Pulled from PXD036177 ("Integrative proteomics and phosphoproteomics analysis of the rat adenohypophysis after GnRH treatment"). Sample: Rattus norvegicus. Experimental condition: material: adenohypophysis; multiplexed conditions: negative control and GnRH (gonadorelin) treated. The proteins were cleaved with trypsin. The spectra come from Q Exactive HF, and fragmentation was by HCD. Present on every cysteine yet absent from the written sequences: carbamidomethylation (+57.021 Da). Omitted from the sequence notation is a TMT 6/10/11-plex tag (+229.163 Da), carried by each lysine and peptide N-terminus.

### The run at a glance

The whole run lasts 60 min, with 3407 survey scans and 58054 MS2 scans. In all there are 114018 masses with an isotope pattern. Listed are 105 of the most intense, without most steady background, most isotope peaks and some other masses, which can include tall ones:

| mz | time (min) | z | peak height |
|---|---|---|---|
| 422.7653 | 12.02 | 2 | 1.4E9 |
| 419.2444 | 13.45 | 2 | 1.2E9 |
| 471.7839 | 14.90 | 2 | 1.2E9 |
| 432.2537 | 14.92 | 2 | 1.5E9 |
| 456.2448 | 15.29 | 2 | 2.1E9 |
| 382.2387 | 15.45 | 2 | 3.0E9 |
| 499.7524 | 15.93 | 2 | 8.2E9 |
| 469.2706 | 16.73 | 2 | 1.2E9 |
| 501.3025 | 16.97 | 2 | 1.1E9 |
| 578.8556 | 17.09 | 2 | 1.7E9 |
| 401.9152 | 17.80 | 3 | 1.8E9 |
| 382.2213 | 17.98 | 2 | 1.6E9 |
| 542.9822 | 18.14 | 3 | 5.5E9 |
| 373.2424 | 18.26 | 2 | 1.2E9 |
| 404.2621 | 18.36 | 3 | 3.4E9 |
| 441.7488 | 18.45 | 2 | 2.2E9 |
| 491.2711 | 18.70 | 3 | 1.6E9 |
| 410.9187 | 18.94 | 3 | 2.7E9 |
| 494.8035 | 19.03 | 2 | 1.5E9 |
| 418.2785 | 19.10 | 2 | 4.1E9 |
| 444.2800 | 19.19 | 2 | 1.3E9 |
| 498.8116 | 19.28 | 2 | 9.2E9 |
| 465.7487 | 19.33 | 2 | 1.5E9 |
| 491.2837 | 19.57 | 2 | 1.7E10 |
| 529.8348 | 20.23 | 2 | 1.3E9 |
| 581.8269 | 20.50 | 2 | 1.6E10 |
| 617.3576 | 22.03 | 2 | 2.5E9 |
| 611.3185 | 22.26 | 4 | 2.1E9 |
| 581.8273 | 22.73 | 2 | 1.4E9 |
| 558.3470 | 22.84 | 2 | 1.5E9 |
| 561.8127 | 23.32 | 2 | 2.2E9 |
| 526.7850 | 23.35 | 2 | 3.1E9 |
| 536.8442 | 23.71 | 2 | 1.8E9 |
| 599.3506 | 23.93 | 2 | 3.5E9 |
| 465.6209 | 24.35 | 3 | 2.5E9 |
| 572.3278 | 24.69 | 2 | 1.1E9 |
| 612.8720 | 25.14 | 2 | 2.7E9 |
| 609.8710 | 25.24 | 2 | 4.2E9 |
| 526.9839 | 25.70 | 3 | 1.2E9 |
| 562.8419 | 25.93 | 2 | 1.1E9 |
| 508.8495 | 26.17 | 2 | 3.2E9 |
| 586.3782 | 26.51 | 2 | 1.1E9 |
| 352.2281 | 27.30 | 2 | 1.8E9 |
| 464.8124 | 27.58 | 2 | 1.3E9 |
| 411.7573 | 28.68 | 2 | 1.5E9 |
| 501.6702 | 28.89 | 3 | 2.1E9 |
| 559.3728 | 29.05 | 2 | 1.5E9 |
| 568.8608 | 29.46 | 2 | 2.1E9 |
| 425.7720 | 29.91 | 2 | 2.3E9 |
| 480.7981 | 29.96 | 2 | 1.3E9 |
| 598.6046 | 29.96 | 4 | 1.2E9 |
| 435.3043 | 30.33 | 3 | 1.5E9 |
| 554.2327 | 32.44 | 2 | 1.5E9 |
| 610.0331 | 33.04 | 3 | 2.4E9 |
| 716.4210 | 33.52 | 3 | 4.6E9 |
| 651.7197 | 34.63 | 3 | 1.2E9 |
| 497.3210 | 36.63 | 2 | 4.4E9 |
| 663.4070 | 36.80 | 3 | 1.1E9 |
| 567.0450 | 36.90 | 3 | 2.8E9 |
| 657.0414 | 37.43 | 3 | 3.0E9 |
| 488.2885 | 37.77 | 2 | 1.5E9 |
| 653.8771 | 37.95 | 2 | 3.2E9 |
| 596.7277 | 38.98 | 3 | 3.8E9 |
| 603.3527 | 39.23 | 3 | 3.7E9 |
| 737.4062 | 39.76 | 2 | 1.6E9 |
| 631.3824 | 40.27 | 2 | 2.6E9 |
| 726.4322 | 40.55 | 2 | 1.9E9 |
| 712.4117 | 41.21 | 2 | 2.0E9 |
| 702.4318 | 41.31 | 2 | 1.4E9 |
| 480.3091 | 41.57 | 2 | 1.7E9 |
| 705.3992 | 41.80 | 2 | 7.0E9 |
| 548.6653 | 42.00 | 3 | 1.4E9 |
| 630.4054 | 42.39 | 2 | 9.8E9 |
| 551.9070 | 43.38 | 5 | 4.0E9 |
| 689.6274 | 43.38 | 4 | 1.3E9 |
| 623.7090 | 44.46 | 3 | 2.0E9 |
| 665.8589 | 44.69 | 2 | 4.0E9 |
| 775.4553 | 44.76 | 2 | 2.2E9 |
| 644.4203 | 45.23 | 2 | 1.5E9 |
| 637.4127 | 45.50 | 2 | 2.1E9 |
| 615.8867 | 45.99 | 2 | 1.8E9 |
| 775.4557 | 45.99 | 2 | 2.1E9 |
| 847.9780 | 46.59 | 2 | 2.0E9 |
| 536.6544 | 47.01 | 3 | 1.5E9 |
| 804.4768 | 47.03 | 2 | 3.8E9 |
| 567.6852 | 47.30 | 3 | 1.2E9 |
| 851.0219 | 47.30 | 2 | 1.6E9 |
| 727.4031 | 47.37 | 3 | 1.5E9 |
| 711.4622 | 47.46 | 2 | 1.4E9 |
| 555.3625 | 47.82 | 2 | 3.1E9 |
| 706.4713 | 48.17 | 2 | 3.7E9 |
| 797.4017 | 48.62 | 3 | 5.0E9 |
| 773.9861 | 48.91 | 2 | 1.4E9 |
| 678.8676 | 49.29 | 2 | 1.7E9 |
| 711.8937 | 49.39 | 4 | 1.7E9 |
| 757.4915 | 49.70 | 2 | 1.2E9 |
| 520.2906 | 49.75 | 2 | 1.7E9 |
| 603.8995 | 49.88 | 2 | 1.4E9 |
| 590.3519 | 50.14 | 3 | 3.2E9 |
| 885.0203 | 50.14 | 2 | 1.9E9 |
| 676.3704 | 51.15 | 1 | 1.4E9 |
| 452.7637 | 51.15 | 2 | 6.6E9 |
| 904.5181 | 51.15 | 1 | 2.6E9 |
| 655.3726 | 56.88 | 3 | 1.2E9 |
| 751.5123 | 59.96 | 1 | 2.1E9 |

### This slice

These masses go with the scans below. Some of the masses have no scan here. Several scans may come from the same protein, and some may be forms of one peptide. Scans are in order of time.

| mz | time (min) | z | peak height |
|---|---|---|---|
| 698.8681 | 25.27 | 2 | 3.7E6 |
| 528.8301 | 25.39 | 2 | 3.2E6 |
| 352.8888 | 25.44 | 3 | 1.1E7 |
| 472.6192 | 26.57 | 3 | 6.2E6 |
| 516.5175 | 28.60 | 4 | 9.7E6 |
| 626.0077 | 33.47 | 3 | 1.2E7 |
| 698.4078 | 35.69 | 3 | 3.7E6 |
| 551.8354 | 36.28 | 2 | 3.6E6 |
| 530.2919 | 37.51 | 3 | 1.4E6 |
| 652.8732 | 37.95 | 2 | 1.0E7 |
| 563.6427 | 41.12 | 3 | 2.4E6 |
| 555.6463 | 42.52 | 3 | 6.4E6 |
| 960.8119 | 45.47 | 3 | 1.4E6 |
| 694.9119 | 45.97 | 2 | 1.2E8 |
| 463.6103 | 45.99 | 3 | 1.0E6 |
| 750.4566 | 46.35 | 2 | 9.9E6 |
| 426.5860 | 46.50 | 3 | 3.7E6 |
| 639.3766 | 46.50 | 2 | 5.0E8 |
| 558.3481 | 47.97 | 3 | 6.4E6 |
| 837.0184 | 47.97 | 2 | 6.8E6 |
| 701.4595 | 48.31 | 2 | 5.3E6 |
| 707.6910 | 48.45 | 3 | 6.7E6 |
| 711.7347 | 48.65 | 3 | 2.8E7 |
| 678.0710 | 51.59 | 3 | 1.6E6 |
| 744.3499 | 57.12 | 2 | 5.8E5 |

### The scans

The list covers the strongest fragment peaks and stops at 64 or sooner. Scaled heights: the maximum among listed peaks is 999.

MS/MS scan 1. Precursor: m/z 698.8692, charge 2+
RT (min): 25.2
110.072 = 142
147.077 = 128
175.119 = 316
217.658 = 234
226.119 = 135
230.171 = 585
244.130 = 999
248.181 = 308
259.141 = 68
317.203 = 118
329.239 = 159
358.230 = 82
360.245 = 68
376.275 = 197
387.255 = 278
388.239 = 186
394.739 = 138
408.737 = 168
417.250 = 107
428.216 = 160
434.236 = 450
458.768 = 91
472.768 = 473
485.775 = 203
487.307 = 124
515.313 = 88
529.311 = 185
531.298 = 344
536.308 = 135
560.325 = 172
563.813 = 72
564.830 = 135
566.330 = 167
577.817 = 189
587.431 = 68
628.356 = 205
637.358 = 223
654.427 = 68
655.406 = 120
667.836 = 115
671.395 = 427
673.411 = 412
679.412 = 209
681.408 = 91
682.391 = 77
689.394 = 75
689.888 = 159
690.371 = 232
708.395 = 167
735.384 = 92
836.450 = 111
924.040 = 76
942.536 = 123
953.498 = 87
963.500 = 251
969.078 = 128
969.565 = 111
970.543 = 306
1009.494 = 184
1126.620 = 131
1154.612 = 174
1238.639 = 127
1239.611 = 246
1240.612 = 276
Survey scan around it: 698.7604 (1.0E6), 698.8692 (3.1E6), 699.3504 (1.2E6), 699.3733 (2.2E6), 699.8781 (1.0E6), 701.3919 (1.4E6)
Marked peaks:
175.119 → y1 +R
434.236 → y4 +SAT
1009.494 → y9
317.203 → b1 +S
388.239 → b2 +A
735.384 → b5 +PSY
963.500 → b7 +LD
259.141 → y2-NH3
360.245 → a2
230.171 → tag ion
Peptide candidates:
- SAPSYLDSATR - fairly high

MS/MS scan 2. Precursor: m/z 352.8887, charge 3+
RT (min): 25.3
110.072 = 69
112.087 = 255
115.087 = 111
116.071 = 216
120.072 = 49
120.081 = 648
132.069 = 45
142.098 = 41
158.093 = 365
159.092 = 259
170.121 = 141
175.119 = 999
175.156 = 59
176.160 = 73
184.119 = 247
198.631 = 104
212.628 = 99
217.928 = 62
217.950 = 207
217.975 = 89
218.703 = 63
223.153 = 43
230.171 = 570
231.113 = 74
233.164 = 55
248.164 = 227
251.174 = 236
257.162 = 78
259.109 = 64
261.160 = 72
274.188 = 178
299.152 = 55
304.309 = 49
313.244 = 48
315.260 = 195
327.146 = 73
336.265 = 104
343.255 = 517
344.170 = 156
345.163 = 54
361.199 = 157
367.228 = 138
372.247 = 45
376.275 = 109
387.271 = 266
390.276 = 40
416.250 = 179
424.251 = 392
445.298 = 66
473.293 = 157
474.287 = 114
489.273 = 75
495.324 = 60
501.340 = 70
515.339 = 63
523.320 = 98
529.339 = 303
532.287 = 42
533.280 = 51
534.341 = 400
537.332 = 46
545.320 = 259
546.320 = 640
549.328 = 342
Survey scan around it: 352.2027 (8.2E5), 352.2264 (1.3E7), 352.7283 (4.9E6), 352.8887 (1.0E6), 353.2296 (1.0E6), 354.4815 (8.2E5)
Marked peaks:
175.119 → y1 +R
274.188 → y2 +V
387.271 → y3 +L
534.341 → y4 +F
367.228 → b1 +H
184.119 → b1++
424.251 → b2 +G
212.628 → b2++
523.320 → b3 +V
158.093 → y1-NH3
257.162 → y2-NH3
495.324 → a3
110.072 → immonium H
112.087 → immonium R-NH3
120.081 → immonium F
230.171 → tag ion
Peptide candidates:
- HGVFLVR - high

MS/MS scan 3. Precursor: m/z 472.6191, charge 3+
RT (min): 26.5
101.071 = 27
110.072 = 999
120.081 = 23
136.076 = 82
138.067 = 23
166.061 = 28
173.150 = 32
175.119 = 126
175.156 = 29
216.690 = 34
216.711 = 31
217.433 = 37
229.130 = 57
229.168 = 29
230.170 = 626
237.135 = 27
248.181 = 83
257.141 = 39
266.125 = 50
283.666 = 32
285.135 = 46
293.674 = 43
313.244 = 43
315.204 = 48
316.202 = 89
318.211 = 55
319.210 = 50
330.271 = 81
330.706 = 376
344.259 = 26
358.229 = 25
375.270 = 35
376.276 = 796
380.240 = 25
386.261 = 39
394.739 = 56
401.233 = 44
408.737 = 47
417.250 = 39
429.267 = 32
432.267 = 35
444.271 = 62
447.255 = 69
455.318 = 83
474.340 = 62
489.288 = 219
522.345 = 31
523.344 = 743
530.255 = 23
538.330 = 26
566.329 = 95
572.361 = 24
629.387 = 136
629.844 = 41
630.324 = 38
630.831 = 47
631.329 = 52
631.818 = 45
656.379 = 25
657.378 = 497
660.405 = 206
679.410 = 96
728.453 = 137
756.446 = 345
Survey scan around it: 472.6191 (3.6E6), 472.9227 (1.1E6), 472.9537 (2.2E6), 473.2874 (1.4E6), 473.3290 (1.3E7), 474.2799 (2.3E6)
Marked peaks:
376.276 → y1 +K
523.344 → y2 +F
660.405 → y3 +H
330.706 → y3++
380.240 → y4++ +V
432.267 → b2 +TT
489.288 → b3 +G
657.378 → b5 +PA
756.446 → b6 +V
447.255 → b7++ +H
629.387 → a5
728.453 → a6
237.135 → int(VH)
257.141 → int(HF-CO)
285.135 → int(HF)
110.072 → immonium H
120.081 → immonium F
230.170 → tag ion
Peptide candidates:
- TTGPAVHFK - high

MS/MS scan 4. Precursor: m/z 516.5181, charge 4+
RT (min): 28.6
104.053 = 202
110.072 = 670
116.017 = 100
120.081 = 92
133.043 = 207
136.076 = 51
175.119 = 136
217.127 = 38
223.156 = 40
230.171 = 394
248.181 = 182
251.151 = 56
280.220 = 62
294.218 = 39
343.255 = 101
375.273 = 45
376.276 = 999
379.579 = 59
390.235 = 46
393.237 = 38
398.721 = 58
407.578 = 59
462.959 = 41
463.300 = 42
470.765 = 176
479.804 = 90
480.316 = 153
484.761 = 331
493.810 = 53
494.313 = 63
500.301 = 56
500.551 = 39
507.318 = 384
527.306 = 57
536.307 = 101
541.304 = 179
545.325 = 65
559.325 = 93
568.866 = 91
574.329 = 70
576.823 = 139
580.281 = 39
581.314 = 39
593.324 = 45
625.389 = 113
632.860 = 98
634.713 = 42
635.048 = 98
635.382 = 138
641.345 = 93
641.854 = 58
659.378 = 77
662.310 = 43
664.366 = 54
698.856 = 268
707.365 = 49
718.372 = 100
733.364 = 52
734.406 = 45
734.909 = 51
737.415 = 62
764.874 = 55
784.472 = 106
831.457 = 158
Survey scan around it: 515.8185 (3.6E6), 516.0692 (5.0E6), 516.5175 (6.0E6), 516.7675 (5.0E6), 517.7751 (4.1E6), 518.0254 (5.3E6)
Marked peaks:
376.276 → y1 +K
507.318 → y2 +M
393.237 → b1 +Y
581.314 → b3 +ST
718.372 → b4 +H
831.457 → b5 +L
484.761 → b6++ +H
541.304 → b7++ +L
576.823 → b8++ +A
641.345 → b9++ +E
698.856 → b10++ +D
733.364 → y10-NH3++
223.156 → int(HL-CO)
251.151 → int(HL)
104.053 → immonium M
110.072 → immonium H
133.043 → immonium C(cam)
136.076 → immonium Y
230.171 → tag ion
Peptide candidates:
- YSTHLHLAEDCMK - high

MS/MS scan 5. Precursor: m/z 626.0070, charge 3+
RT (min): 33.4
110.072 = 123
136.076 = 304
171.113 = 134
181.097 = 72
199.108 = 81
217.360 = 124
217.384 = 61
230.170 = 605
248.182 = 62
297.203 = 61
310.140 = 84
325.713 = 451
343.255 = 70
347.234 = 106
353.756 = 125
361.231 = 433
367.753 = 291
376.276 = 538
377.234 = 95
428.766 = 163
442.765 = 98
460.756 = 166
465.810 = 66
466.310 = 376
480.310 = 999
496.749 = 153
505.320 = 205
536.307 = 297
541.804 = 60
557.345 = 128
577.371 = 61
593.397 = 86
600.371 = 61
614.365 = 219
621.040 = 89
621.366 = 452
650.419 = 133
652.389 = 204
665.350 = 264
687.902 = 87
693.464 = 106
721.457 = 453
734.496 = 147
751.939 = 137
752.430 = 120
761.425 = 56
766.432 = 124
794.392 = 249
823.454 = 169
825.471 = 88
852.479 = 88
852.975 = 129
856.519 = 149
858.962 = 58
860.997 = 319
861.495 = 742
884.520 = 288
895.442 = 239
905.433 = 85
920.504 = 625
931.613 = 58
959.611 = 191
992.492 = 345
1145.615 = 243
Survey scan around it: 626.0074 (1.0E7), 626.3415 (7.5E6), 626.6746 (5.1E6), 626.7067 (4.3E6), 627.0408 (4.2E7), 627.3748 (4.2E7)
Marked peaks:
376.276 → y1 +K
536.307 → y2 +C
665.350 → y3 +E
794.392 → y4 +E
895.442 → y5 +T
992.492 → y6 +P
496.749 → y6++
343.255 → b1 +L
480.310 → b2 +H
593.397 → b3 +L
297.203 → b3++
650.419 → b4 +G
325.713 → b4++
721.457 → b5 +A
361.231 → b5++
884.520 → b6 +Y
442.765 → b6++
693.464 → a5
171.113 → int(LG)
181.097 → int(PT-H2O)
199.108 → int(PT)
110.072 → immonium H
136.076 → immonium Y
230.170 → tag ion
Peptide candidates:
- LHLGAYPTEECK - high

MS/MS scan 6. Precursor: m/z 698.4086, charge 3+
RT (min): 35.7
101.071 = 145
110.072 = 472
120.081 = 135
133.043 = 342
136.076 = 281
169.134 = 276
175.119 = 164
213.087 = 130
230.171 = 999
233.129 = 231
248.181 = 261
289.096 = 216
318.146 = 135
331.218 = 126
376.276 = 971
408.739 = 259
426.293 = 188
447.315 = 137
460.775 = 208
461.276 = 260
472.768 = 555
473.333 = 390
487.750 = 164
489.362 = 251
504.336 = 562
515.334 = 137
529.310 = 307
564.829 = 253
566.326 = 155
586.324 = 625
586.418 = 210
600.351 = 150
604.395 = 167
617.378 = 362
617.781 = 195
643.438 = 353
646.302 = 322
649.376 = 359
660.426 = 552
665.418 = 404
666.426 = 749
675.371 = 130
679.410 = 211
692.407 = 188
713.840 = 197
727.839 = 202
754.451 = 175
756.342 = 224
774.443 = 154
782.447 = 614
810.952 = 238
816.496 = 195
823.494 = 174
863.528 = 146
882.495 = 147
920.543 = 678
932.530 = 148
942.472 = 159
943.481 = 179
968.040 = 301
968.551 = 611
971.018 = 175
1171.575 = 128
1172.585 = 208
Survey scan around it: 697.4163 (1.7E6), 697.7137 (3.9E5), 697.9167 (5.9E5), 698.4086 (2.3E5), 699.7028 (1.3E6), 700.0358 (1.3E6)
Marked peaks:
376.276 → y1 +K
473.333 → y2 +P
331.218 → b1 +T
515.334 → b3 +AI
675.371 → b4 +C
774.443 → b5 +V
810.952 → b10++
692.407 → precursor-H2O+++
133.043 → immonium C(cam)
230.171 → tag ion
Peptide candidates:
- TAICVICSEKPK - fairly high

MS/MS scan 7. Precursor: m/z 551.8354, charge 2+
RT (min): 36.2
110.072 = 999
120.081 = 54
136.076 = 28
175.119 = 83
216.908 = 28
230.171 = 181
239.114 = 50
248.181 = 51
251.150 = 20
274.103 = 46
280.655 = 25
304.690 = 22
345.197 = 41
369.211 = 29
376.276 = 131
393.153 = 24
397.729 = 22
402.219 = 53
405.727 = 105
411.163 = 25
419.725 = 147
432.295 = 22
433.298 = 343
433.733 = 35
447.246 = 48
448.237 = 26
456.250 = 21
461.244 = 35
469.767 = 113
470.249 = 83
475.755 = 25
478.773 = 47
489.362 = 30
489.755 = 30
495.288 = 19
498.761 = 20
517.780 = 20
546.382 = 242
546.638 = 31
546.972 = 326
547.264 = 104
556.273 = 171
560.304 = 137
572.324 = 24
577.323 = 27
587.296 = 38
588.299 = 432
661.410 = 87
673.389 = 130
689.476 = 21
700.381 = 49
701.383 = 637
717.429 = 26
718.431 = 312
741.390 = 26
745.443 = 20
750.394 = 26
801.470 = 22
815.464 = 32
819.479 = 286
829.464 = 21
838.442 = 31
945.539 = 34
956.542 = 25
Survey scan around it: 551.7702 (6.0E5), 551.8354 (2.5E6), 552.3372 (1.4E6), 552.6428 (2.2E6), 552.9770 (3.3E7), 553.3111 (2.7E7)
Marked peaks:
175.119 → y1 +R
745.443 → y7
560.304 → b3 +QMA
815.464 → b6 +AAL
230.171 → tag ion
Peptide candidates:
- QMAAALLR - medium
- AGMAALALR - very low
The fragments do not clearly separate these candidates.

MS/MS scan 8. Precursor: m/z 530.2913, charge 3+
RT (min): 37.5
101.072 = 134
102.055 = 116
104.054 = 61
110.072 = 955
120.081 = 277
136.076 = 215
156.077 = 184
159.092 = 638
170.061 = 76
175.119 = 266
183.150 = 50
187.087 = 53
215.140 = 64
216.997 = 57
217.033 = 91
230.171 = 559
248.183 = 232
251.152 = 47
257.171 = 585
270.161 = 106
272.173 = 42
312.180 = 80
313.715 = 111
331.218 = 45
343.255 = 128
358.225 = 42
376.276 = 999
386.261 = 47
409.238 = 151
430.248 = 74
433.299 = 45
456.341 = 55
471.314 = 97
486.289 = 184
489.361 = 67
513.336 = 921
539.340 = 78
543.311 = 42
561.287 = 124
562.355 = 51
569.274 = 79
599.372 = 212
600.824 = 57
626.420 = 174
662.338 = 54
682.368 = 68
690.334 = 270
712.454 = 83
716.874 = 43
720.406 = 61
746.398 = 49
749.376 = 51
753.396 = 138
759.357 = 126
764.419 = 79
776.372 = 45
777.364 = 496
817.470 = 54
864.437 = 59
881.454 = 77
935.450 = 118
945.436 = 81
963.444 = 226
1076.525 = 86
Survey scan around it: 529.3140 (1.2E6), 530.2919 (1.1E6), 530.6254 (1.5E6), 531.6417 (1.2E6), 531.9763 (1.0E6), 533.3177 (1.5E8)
Marked peaks:
376.276 → y1 +K
513.336 → y2 +H
257.171 → y2++
626.420 → y3 +I
313.715 → y3++
430.248 → b2 +EA
561.287 → b3 +M
690.334 → b4 +E
777.364 → b5 +S
963.444 → b6 +W
1076.525 → b7 +I
759.357 → b5-H2O
945.436 → b6-H2O
331.218 → a1
662.338 → a4
749.376 → a5
935.450 → a6
251.152 → int(IH)
102.055 → immonium E
104.054 → immonium M
110.072 → immonium H
159.092 → immonium W
230.171 → tag ion
Peptide candidates:
- EAMESWIHK - high

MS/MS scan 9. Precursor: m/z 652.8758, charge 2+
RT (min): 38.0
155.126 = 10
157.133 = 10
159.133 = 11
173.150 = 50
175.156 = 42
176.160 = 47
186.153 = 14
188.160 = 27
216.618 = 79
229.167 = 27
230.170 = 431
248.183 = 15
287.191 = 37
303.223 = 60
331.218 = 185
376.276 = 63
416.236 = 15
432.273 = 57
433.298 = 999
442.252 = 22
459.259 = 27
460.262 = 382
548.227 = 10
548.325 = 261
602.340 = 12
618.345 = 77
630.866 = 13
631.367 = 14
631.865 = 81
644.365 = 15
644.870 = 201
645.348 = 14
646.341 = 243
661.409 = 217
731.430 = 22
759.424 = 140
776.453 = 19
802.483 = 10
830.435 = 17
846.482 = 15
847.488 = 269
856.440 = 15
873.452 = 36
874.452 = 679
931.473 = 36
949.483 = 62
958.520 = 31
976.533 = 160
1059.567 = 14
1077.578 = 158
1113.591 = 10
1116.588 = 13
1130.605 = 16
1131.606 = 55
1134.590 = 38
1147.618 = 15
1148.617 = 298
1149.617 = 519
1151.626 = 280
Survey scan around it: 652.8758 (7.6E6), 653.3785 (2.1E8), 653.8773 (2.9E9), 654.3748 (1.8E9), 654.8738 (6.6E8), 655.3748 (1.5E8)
Marked peaks:
460.262 → y3 +ERR
331.218 → b1 +T
432.273 → b2 +T
618.345 → b3 +W
442.252 → y3-H2O
856.440 → y6-NH3
1113.591 → b7-NH3
303.223 → a1
644.365 → precursor-NH3++
230.170 → tag ion
Peptide candidates:
- TTWARERR - low

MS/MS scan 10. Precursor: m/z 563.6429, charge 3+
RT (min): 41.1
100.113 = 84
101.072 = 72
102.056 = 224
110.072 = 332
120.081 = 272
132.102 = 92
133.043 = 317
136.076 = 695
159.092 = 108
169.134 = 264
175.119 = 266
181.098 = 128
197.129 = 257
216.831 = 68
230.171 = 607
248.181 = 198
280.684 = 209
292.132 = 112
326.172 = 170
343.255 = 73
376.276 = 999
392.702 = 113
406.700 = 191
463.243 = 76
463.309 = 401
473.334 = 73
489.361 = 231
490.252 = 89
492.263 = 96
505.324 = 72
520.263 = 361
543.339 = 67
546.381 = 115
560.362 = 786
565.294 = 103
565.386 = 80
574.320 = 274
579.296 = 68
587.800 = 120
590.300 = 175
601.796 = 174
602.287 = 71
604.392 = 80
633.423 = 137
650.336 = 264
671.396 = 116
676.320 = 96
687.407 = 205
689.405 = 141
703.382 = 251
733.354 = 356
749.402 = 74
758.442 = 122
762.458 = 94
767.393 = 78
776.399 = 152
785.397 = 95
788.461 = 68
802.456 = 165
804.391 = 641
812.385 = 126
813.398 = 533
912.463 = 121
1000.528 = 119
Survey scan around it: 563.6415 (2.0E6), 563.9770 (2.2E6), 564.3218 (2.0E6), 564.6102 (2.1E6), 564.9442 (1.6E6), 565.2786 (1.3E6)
Marked peaks:
376.276 → y1 +K
463.309 → y2 +S
560.362 → y3 +P
280.684 → y3++
689.405 → y4 +E
788.461 → y5 +V
490.252 → b2 +ME
733.354 → b4 +WG
804.391 → b5 +A
1000.528 → b7 +PV
543.339 → y3-NH3
671.396 → y4-H2O
776.399 → a5
326.172 → int(PVE)
102.056 → immonium E
159.092 → immonium W
230.171 → tag ion
Peptide candidates:
- MEWGAPVEPSK - high

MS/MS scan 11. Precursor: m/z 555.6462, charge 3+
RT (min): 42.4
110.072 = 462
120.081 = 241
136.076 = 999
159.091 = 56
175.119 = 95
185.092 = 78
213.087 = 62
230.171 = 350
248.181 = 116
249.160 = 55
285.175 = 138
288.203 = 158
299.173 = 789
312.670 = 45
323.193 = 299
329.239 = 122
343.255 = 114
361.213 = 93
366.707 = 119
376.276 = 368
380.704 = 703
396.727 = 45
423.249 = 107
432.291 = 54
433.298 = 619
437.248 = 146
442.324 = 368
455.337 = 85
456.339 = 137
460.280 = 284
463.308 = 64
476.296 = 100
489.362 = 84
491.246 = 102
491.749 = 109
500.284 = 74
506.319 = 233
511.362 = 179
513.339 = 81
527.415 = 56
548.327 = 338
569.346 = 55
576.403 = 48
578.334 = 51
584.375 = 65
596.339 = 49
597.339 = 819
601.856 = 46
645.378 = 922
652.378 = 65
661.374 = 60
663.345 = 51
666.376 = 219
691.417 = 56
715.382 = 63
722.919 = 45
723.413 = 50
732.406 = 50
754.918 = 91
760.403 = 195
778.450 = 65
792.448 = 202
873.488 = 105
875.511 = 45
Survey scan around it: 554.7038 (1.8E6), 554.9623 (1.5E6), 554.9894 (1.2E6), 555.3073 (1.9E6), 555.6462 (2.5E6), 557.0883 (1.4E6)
Marked peaks:
376.276 → y1 +K
433.298 → y2 +G
548.327 → y3 +D
645.378 → y4 +P
323.193 → y4++
792.448 → y5 +F
396.727 → y5++
361.213 → b1 +M
460.280 → b2 +V
597.339 → b3 +H
299.173 → b3++
760.403 → b4 +Y
380.704 → b4++
873.488 → b5 +L
437.248 → b5++
569.346 → a3
732.406 → a4
185.092 → int(PD-CO)
213.087 → int(PD)
110.072 → immonium H
120.081 → immonium F
136.076 → immonium Y
230.171 → tag ion
Peptide candidates:
- MVHYLFPDGK - high

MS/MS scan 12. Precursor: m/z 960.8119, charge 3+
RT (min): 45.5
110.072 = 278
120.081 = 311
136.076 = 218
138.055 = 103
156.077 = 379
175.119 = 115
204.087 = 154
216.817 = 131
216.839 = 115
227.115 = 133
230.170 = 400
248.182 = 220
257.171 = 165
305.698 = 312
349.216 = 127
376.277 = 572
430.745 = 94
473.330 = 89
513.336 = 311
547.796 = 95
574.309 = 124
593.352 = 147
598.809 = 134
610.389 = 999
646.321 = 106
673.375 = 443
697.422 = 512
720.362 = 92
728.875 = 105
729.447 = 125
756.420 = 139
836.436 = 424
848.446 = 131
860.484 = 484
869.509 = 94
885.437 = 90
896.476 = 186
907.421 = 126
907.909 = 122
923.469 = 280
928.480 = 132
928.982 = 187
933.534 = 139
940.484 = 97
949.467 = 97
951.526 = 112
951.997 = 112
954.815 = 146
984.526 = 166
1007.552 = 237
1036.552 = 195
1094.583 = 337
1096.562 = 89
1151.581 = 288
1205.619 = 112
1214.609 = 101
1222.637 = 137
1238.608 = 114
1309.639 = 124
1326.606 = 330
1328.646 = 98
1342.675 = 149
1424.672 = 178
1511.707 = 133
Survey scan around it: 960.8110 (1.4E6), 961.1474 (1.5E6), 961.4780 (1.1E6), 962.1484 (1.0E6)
Marked peaks:
376.277 → y1 +K
513.336 → y2 +H
257.171 → y2++
610.389 → y3 +P
305.698 → y3++
697.422 → y4 +S
349.216 → y4++
860.484 → y5 +Y
430.745 → y5++
1007.552 → y6 +F
1094.583 → y7 +S
547.796 → y7++
1222.637 → y8 +Q
728.875 → y10++ +SF
574.309 → b3 +ESQ
673.375 → b4 +V
836.436 → b5 +Y
923.469 → b6 +S
1036.552 → b7 +L
1151.581 → b8 +D
1238.608 → b9 +S
1309.639 → b10 +A
1424.672 → b11 +D
1511.707 → b12 +S
1205.619 → y8-NH3
720.362 → y10-NH3++
954.815 → precursor-H2O+++
110.072 → immonium H
120.081 → immonium F
136.076 → immonium Y
230.170 → tag ion
Peptide candidates:
- ESQVYSLDSADSFQSFYSPHK - high

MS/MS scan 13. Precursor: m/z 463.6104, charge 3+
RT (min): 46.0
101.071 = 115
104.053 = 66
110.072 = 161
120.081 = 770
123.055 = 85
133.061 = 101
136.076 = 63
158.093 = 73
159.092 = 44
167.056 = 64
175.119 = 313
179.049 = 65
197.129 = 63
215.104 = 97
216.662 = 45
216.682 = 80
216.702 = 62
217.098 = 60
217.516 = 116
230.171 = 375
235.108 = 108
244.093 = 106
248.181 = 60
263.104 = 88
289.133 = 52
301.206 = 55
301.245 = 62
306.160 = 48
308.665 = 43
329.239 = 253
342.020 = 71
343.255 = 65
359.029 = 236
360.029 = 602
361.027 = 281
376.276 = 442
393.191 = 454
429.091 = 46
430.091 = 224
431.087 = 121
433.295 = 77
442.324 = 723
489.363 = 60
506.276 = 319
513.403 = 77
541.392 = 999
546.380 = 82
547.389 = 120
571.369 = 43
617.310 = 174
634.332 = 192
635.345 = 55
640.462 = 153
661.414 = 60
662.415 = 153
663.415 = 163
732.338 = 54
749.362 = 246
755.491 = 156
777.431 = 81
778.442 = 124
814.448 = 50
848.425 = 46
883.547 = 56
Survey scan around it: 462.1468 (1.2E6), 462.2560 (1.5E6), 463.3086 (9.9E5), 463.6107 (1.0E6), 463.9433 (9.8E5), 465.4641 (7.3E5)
Marked peaks:
175.119 → y1 +R
306.160 → y2 +M
393.191 → y3 +S
506.276 → y4 +L
634.332 → y5 +Q
749.362 → y6 +D
848.425 → y7 +V
329.239 → b1 +V
442.324 → b2 +L
541.392 → b3 +V
640.462 → b4 +V
755.491 → b5 +D
883.547 → b6 +Q
158.093 → y1-NH3
289.133 → y2-NH3
617.310 → y5-NH3
308.665 → y5-H2O++
732.338 → y6-NH3
301.245 → a1
513.403 → a3
215.104 → int(VD)
244.093 → int(DQ)
101.071 → immonium Q
104.053 → immonium M
230.171 → tag ion
Peptide candidates:
- VLVVDQLSMR - high

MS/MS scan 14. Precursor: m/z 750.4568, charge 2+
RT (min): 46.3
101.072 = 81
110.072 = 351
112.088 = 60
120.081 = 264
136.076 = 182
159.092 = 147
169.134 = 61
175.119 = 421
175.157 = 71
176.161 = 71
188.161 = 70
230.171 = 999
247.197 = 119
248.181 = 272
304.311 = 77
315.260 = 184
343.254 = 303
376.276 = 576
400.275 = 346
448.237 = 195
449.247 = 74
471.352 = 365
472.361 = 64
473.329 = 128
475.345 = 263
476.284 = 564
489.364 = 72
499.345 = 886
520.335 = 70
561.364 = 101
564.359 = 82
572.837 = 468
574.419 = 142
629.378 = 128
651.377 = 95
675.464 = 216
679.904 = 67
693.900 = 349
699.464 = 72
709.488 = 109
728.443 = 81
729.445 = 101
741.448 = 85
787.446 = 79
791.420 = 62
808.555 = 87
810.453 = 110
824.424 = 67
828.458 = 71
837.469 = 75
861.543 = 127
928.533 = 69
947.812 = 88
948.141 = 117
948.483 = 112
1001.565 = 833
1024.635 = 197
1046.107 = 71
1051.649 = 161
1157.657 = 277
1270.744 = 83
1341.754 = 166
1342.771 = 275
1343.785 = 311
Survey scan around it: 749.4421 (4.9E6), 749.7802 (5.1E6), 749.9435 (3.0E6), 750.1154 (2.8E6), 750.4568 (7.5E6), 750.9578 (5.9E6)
Marked peaks:
175.119 → y1 +R
476.284 → y4 +STL
791.420 → y7 +VTD
1001.565 → y9 +PI
1157.657 → y11 +GV
343.254 → b1 +L
400.275 → b2 +G
499.345 → b3 +V
709.488 → b5 +PI
808.555 → b6 +V
1024.635 → b8 +TD
315.260 → a1
471.352 → a3
741.448 → precursor-H2O++
112.088 → immonium R-NH3
230.171 → tag ion
Peptide candidates:
- LGVPIVTDSTLR - high

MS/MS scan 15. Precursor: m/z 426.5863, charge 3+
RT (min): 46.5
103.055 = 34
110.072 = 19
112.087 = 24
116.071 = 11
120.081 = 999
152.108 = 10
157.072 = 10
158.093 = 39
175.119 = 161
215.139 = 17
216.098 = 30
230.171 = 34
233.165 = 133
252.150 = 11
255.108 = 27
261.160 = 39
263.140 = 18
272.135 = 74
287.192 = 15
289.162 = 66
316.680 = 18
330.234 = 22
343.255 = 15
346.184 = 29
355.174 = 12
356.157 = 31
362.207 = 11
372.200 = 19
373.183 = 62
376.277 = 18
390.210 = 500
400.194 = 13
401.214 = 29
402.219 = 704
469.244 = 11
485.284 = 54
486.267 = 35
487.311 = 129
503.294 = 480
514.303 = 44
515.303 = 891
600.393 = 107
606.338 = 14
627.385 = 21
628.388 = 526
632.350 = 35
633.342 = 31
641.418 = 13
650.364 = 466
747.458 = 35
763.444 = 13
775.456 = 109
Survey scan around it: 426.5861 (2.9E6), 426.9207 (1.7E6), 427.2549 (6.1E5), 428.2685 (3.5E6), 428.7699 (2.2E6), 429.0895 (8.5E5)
Marked peaks:
175.119 → y1 +R
289.162 → y2 +N
390.210 → y3 +T
503.294 → y4 +L
252.150 → y4++
650.364 → y5 +F
763.444 → y6 +L
287.192 → b1 +G
402.219 → b2 +D
515.303 → b3 +L
628.388 → b4 +L
775.456 → b5 +F
158.093 → y1-NH3
272.135 → y2-NH3
372.200 → y3-H2O
373.183 → y3-NH3
485.284 → y4-H2O
486.267 → y4-NH3
632.350 → y5-H2O
633.342 → y5-NH3
316.680 → y5-H2O++
487.311 → a3
600.393 → a4
747.458 → a5
215.139 → int(LT)
216.098 → int(TN)
233.165 → int(LF-CO)
261.160 → int(LF)
362.207 → int(FLT)
112.087 → immonium R-NH3
120.081 → immonium F
230.171 → tag ion
Peptide candidates:
- GDLLFLTNR - high

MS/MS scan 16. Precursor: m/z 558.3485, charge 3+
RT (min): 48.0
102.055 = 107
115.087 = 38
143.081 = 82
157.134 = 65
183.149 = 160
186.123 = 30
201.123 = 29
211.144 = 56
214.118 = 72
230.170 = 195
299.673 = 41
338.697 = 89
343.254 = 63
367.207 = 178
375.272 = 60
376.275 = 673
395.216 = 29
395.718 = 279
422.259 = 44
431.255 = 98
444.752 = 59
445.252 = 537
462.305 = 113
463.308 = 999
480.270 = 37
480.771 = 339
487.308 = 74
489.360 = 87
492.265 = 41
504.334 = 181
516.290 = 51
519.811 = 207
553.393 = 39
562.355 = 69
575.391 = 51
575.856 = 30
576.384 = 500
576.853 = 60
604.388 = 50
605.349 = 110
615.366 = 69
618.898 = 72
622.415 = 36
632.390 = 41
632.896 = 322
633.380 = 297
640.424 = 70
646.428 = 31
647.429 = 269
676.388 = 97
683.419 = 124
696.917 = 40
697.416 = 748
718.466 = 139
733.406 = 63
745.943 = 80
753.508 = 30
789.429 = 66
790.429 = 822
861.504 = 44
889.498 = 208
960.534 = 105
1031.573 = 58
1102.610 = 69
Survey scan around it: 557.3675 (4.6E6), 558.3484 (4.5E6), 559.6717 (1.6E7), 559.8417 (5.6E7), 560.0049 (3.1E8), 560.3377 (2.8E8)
Marked peaks:
376.275 → y1 +K
489.360 → y2 +L
604.388 → y3 +D
343.254 → b1 +L
553.393 → b3 +PI
640.424 → b4 +S
753.508 → b5 +L
622.415 → b4-H2O
230.170 → tag ion
Peptide candidates:
- LPISLTNTDLK - fairly high

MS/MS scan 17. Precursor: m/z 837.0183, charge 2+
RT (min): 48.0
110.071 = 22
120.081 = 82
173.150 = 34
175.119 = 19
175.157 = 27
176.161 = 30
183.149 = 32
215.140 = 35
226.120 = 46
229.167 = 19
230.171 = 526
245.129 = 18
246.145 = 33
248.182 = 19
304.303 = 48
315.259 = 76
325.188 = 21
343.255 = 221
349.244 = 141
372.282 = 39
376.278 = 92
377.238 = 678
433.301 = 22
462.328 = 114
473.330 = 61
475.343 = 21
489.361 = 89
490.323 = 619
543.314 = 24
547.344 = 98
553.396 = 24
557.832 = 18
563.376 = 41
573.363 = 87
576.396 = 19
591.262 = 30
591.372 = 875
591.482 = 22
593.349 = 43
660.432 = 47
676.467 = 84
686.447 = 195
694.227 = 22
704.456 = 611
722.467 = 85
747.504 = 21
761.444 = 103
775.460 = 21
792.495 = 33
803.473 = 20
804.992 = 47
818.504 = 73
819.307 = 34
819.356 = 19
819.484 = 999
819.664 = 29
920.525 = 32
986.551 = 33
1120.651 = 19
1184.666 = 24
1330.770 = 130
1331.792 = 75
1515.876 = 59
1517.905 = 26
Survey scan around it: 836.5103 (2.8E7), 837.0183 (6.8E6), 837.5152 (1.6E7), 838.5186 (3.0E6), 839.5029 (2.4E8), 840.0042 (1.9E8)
Same neutral mass as scan 16, in a different charge state and at about the same time. Shared peaks include scan 16's b1, b3, y1 and y2.
Marked peaks:
376.278 → y1 +K
489.361 → y2 +L
819.484 → y5 +NTD
920.525 → y6 +T
1120.651 → y8 +SL
1330.770 → y10 +PI
343.255 → b1 +L
553.396 → b3 +PI
1184.666 → b9
315.259 → a1
230.171 → tag ion
Peptide candidates:
- LPISLTNTDLK - fairly high

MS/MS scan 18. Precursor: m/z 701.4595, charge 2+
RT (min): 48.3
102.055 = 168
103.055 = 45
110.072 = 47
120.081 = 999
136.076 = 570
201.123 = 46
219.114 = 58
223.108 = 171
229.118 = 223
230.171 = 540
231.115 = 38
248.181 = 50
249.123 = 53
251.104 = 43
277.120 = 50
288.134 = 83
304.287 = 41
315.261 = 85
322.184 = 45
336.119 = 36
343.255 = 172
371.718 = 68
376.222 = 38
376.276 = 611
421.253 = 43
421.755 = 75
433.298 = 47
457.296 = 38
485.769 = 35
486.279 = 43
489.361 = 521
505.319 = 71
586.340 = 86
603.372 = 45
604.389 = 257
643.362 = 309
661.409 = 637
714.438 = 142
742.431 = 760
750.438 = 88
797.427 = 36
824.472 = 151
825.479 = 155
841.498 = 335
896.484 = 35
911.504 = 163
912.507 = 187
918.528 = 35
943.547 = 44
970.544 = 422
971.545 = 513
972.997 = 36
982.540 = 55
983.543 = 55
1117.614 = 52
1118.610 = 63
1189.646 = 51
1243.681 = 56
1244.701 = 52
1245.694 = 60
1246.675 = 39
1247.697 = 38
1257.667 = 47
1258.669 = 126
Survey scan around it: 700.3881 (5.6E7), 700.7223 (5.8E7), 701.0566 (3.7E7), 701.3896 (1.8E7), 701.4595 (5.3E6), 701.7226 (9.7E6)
Marked peaks:
376.276 → y1 +K
433.298 → y2 +G
343.255 → b1 +L
457.296 → b2 +N
315.261 → a1
230.171 → tag ion
Peptide candidates:
- LNVTRRGK - very low
- IISIIAEGK - very low
The fragments do not clearly separate these candidates.
Probably co-isolated: LNEGVVEFASYGDLK [z=3] - y2 489.361, b3 586.340, y3 604.389, b4 643.362, y4 661.409, b5 742.431, y5 824.472, b6 841.498, y6 911.504, b7 970.544, y7 982.540, b8 1117.614

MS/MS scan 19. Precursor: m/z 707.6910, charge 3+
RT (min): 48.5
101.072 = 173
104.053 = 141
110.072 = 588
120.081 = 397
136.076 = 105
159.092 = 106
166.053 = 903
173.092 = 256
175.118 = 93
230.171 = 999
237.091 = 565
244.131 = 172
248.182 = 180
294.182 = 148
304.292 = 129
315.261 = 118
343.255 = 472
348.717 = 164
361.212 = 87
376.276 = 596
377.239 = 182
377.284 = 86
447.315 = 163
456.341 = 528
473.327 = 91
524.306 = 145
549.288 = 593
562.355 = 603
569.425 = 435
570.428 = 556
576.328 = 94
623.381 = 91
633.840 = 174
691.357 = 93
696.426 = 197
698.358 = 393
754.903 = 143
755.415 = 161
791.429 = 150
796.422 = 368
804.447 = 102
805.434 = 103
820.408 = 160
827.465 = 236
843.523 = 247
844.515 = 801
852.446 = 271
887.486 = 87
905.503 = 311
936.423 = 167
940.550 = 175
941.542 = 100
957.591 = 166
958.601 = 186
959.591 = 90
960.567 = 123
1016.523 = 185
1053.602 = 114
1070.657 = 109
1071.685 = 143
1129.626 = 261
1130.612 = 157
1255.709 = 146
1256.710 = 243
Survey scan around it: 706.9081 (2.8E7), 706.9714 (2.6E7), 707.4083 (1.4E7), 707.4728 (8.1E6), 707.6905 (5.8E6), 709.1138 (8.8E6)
Marked peaks:
166.053 → y1 +M[Oxidation]
237.091 → y2 +A
549.288 → b3 +GFD
820.408 → b6 +PSS
1016.523 → b8 +PV
1129.626 → b9 +L
633.840 → b10++ +H
698.358 → b11++ +E
754.903 → b12++ +L
805.434 → b13++ +T
173.092 → y2-CH4SO
796.422 → b13-H2O++
101.072 → immonium Q
104.053 → immonium M
110.072 → immonium H
120.081 → immonium F
230.171 → tag ion
Peptide candidates:
- GFDPSSPVLHELTFQAM[Oxidation] - high

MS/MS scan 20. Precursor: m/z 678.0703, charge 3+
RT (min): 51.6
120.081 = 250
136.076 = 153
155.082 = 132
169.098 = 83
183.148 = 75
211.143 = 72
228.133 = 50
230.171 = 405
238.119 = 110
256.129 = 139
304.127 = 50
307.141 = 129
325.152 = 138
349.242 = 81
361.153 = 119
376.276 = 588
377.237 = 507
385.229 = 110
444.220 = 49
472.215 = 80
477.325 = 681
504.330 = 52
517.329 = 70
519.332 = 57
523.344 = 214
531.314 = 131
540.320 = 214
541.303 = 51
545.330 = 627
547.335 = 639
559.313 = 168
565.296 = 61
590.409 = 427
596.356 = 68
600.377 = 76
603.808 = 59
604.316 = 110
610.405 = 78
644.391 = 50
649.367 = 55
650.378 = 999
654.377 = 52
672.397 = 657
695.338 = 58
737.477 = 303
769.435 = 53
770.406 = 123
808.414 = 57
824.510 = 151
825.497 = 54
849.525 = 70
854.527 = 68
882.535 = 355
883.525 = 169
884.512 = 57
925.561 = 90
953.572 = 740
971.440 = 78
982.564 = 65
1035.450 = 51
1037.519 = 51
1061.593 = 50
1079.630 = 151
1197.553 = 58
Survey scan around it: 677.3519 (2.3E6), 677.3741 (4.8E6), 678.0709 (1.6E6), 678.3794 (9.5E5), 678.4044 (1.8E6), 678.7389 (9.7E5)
Marked peaks:
376.276 → y1 +K
477.325 → y2 +T
590.409 → y3 +L
737.477 → y4 +F
824.510 → y5 +S
925.561 → y6 +T
1079.630 → y8 +PG
540.320 → y8++
559.313 → b3 +PMT
672.397 → b4 +L
882.535 → b6 +PL
953.572 → b7 +A
541.303 → b3-H2O
531.314 → a3
155.082 → int(PG)
169.098 → int(AP)
183.148 → int(LP-CO)
211.143 → int(LP)
238.119 → int(PGT-H2O)
256.129 → int(PGT)
120.081 → immonium F
230.171 → tag ion
Peptide candidates:
- PMTLPLAPGTSFLTK - high

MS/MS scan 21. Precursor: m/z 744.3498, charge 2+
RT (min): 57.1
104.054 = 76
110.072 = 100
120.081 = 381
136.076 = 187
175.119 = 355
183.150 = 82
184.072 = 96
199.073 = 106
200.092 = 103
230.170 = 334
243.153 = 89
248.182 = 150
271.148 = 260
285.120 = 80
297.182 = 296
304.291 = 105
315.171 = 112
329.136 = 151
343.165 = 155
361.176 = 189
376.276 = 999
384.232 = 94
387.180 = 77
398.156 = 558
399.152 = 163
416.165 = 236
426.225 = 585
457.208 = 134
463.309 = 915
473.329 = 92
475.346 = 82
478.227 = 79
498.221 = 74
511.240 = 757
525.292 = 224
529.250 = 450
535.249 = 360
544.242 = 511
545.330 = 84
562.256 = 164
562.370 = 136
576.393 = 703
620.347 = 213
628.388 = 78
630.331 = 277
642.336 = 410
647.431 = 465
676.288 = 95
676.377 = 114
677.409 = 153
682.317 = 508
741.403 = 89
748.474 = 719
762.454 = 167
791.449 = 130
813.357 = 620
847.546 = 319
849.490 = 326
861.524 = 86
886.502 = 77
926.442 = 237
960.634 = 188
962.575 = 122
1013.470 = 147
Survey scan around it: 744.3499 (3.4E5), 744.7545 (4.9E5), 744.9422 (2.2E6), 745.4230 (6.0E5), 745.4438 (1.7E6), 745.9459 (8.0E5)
Marked peaks: no ion series assigned
Peptide candidates: no reliable match

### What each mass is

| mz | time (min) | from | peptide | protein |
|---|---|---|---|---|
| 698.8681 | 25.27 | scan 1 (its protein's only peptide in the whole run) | SAPSYLDSATR | Ppp6r1 (rests on one peptide) |
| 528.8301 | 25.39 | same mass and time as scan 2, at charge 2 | HGVFLVR | Sh2b1 (or a close relative) |
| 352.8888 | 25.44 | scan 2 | HGVFLVR | Sh2b1 (or a close relative) |
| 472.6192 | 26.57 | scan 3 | TTGPAVHFK | Med16 |
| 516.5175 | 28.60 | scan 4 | YSTHLHLAEDCMK | Stxbp1 |
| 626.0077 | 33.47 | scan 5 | LHLGAYPTEECK | Med16 |
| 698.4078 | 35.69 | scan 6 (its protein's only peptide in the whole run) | TAICVICSEKPK | Zinc finger HIT domain-containing protein 3 (A6HHM7) (rests on one peptide) |
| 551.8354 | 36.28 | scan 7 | QMAAALLR (uncertain) | Ranbp6, if the peptide is right |
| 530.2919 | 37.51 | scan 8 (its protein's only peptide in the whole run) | EAMESWIHK | Wdsub1 (rests on one peptide) |
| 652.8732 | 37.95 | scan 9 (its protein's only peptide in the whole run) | TTWARERR (only a guess) | B3gnt3, if the peptide is right (rests on one peptide) |
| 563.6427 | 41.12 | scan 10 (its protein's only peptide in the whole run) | MEWGAPVEPSK | Gspt2 (rests on one peptide) |
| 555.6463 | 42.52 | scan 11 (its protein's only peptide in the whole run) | MVHYLFPDGK | Dpcd (rests on one peptide) |
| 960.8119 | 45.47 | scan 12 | ESQVYSLDSADSFQSFYSPHK | Stxbp1 |
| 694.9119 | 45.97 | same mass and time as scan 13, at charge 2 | VLVVDQLSMR | Stxbp1 |
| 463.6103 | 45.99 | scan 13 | VLVVDQLSMR | Stxbp1 |
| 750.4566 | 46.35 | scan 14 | LGVPIVTDSTLR | Stxbp1 |
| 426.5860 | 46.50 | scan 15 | GDLLFLTNR | Sec11a |
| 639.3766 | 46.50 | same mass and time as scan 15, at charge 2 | GDLLFLTNR | Sec11a |
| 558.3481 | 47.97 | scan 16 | LPISLTNTDLK | Med16 |
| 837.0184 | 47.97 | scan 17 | LPISLTNTDLK | Med16 |
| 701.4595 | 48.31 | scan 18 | LNVTRRGK (only a guess) | - |
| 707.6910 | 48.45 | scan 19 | GFDPSSPVLHELTFQAM[Oxidation] | Stxbp1 |
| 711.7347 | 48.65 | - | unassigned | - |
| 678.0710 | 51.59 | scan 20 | PMTLPLAPGTSFLTK | Sh2b1 |
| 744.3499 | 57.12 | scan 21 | unassigned | - |

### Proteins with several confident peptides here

- Scans 2 and 20: 2 peptides of SH2B adapter protein 1 (Sh2b1, Q62985). These scans cover residues 387-401 and 549-555 of its 756 residues. 1 of the peptides could also come from a close relative.
- Scans 3, 5, 16 and 17: 3 peptides of Mediator of RNA polymerase II transcription subunit 16 (Med16, A6K8V2). These scans cover residues 384-394, 448-456 and 809-820 of its 865 residues.
- Scans 4, 12, 13, 14 and 19: 5 peptides of Syntaxin-binding protein 1 (Stxbp1, P61765). These scans cover residues 30-39, 141-161, 236-252, 344-356 and 446-457 of its 594 residues.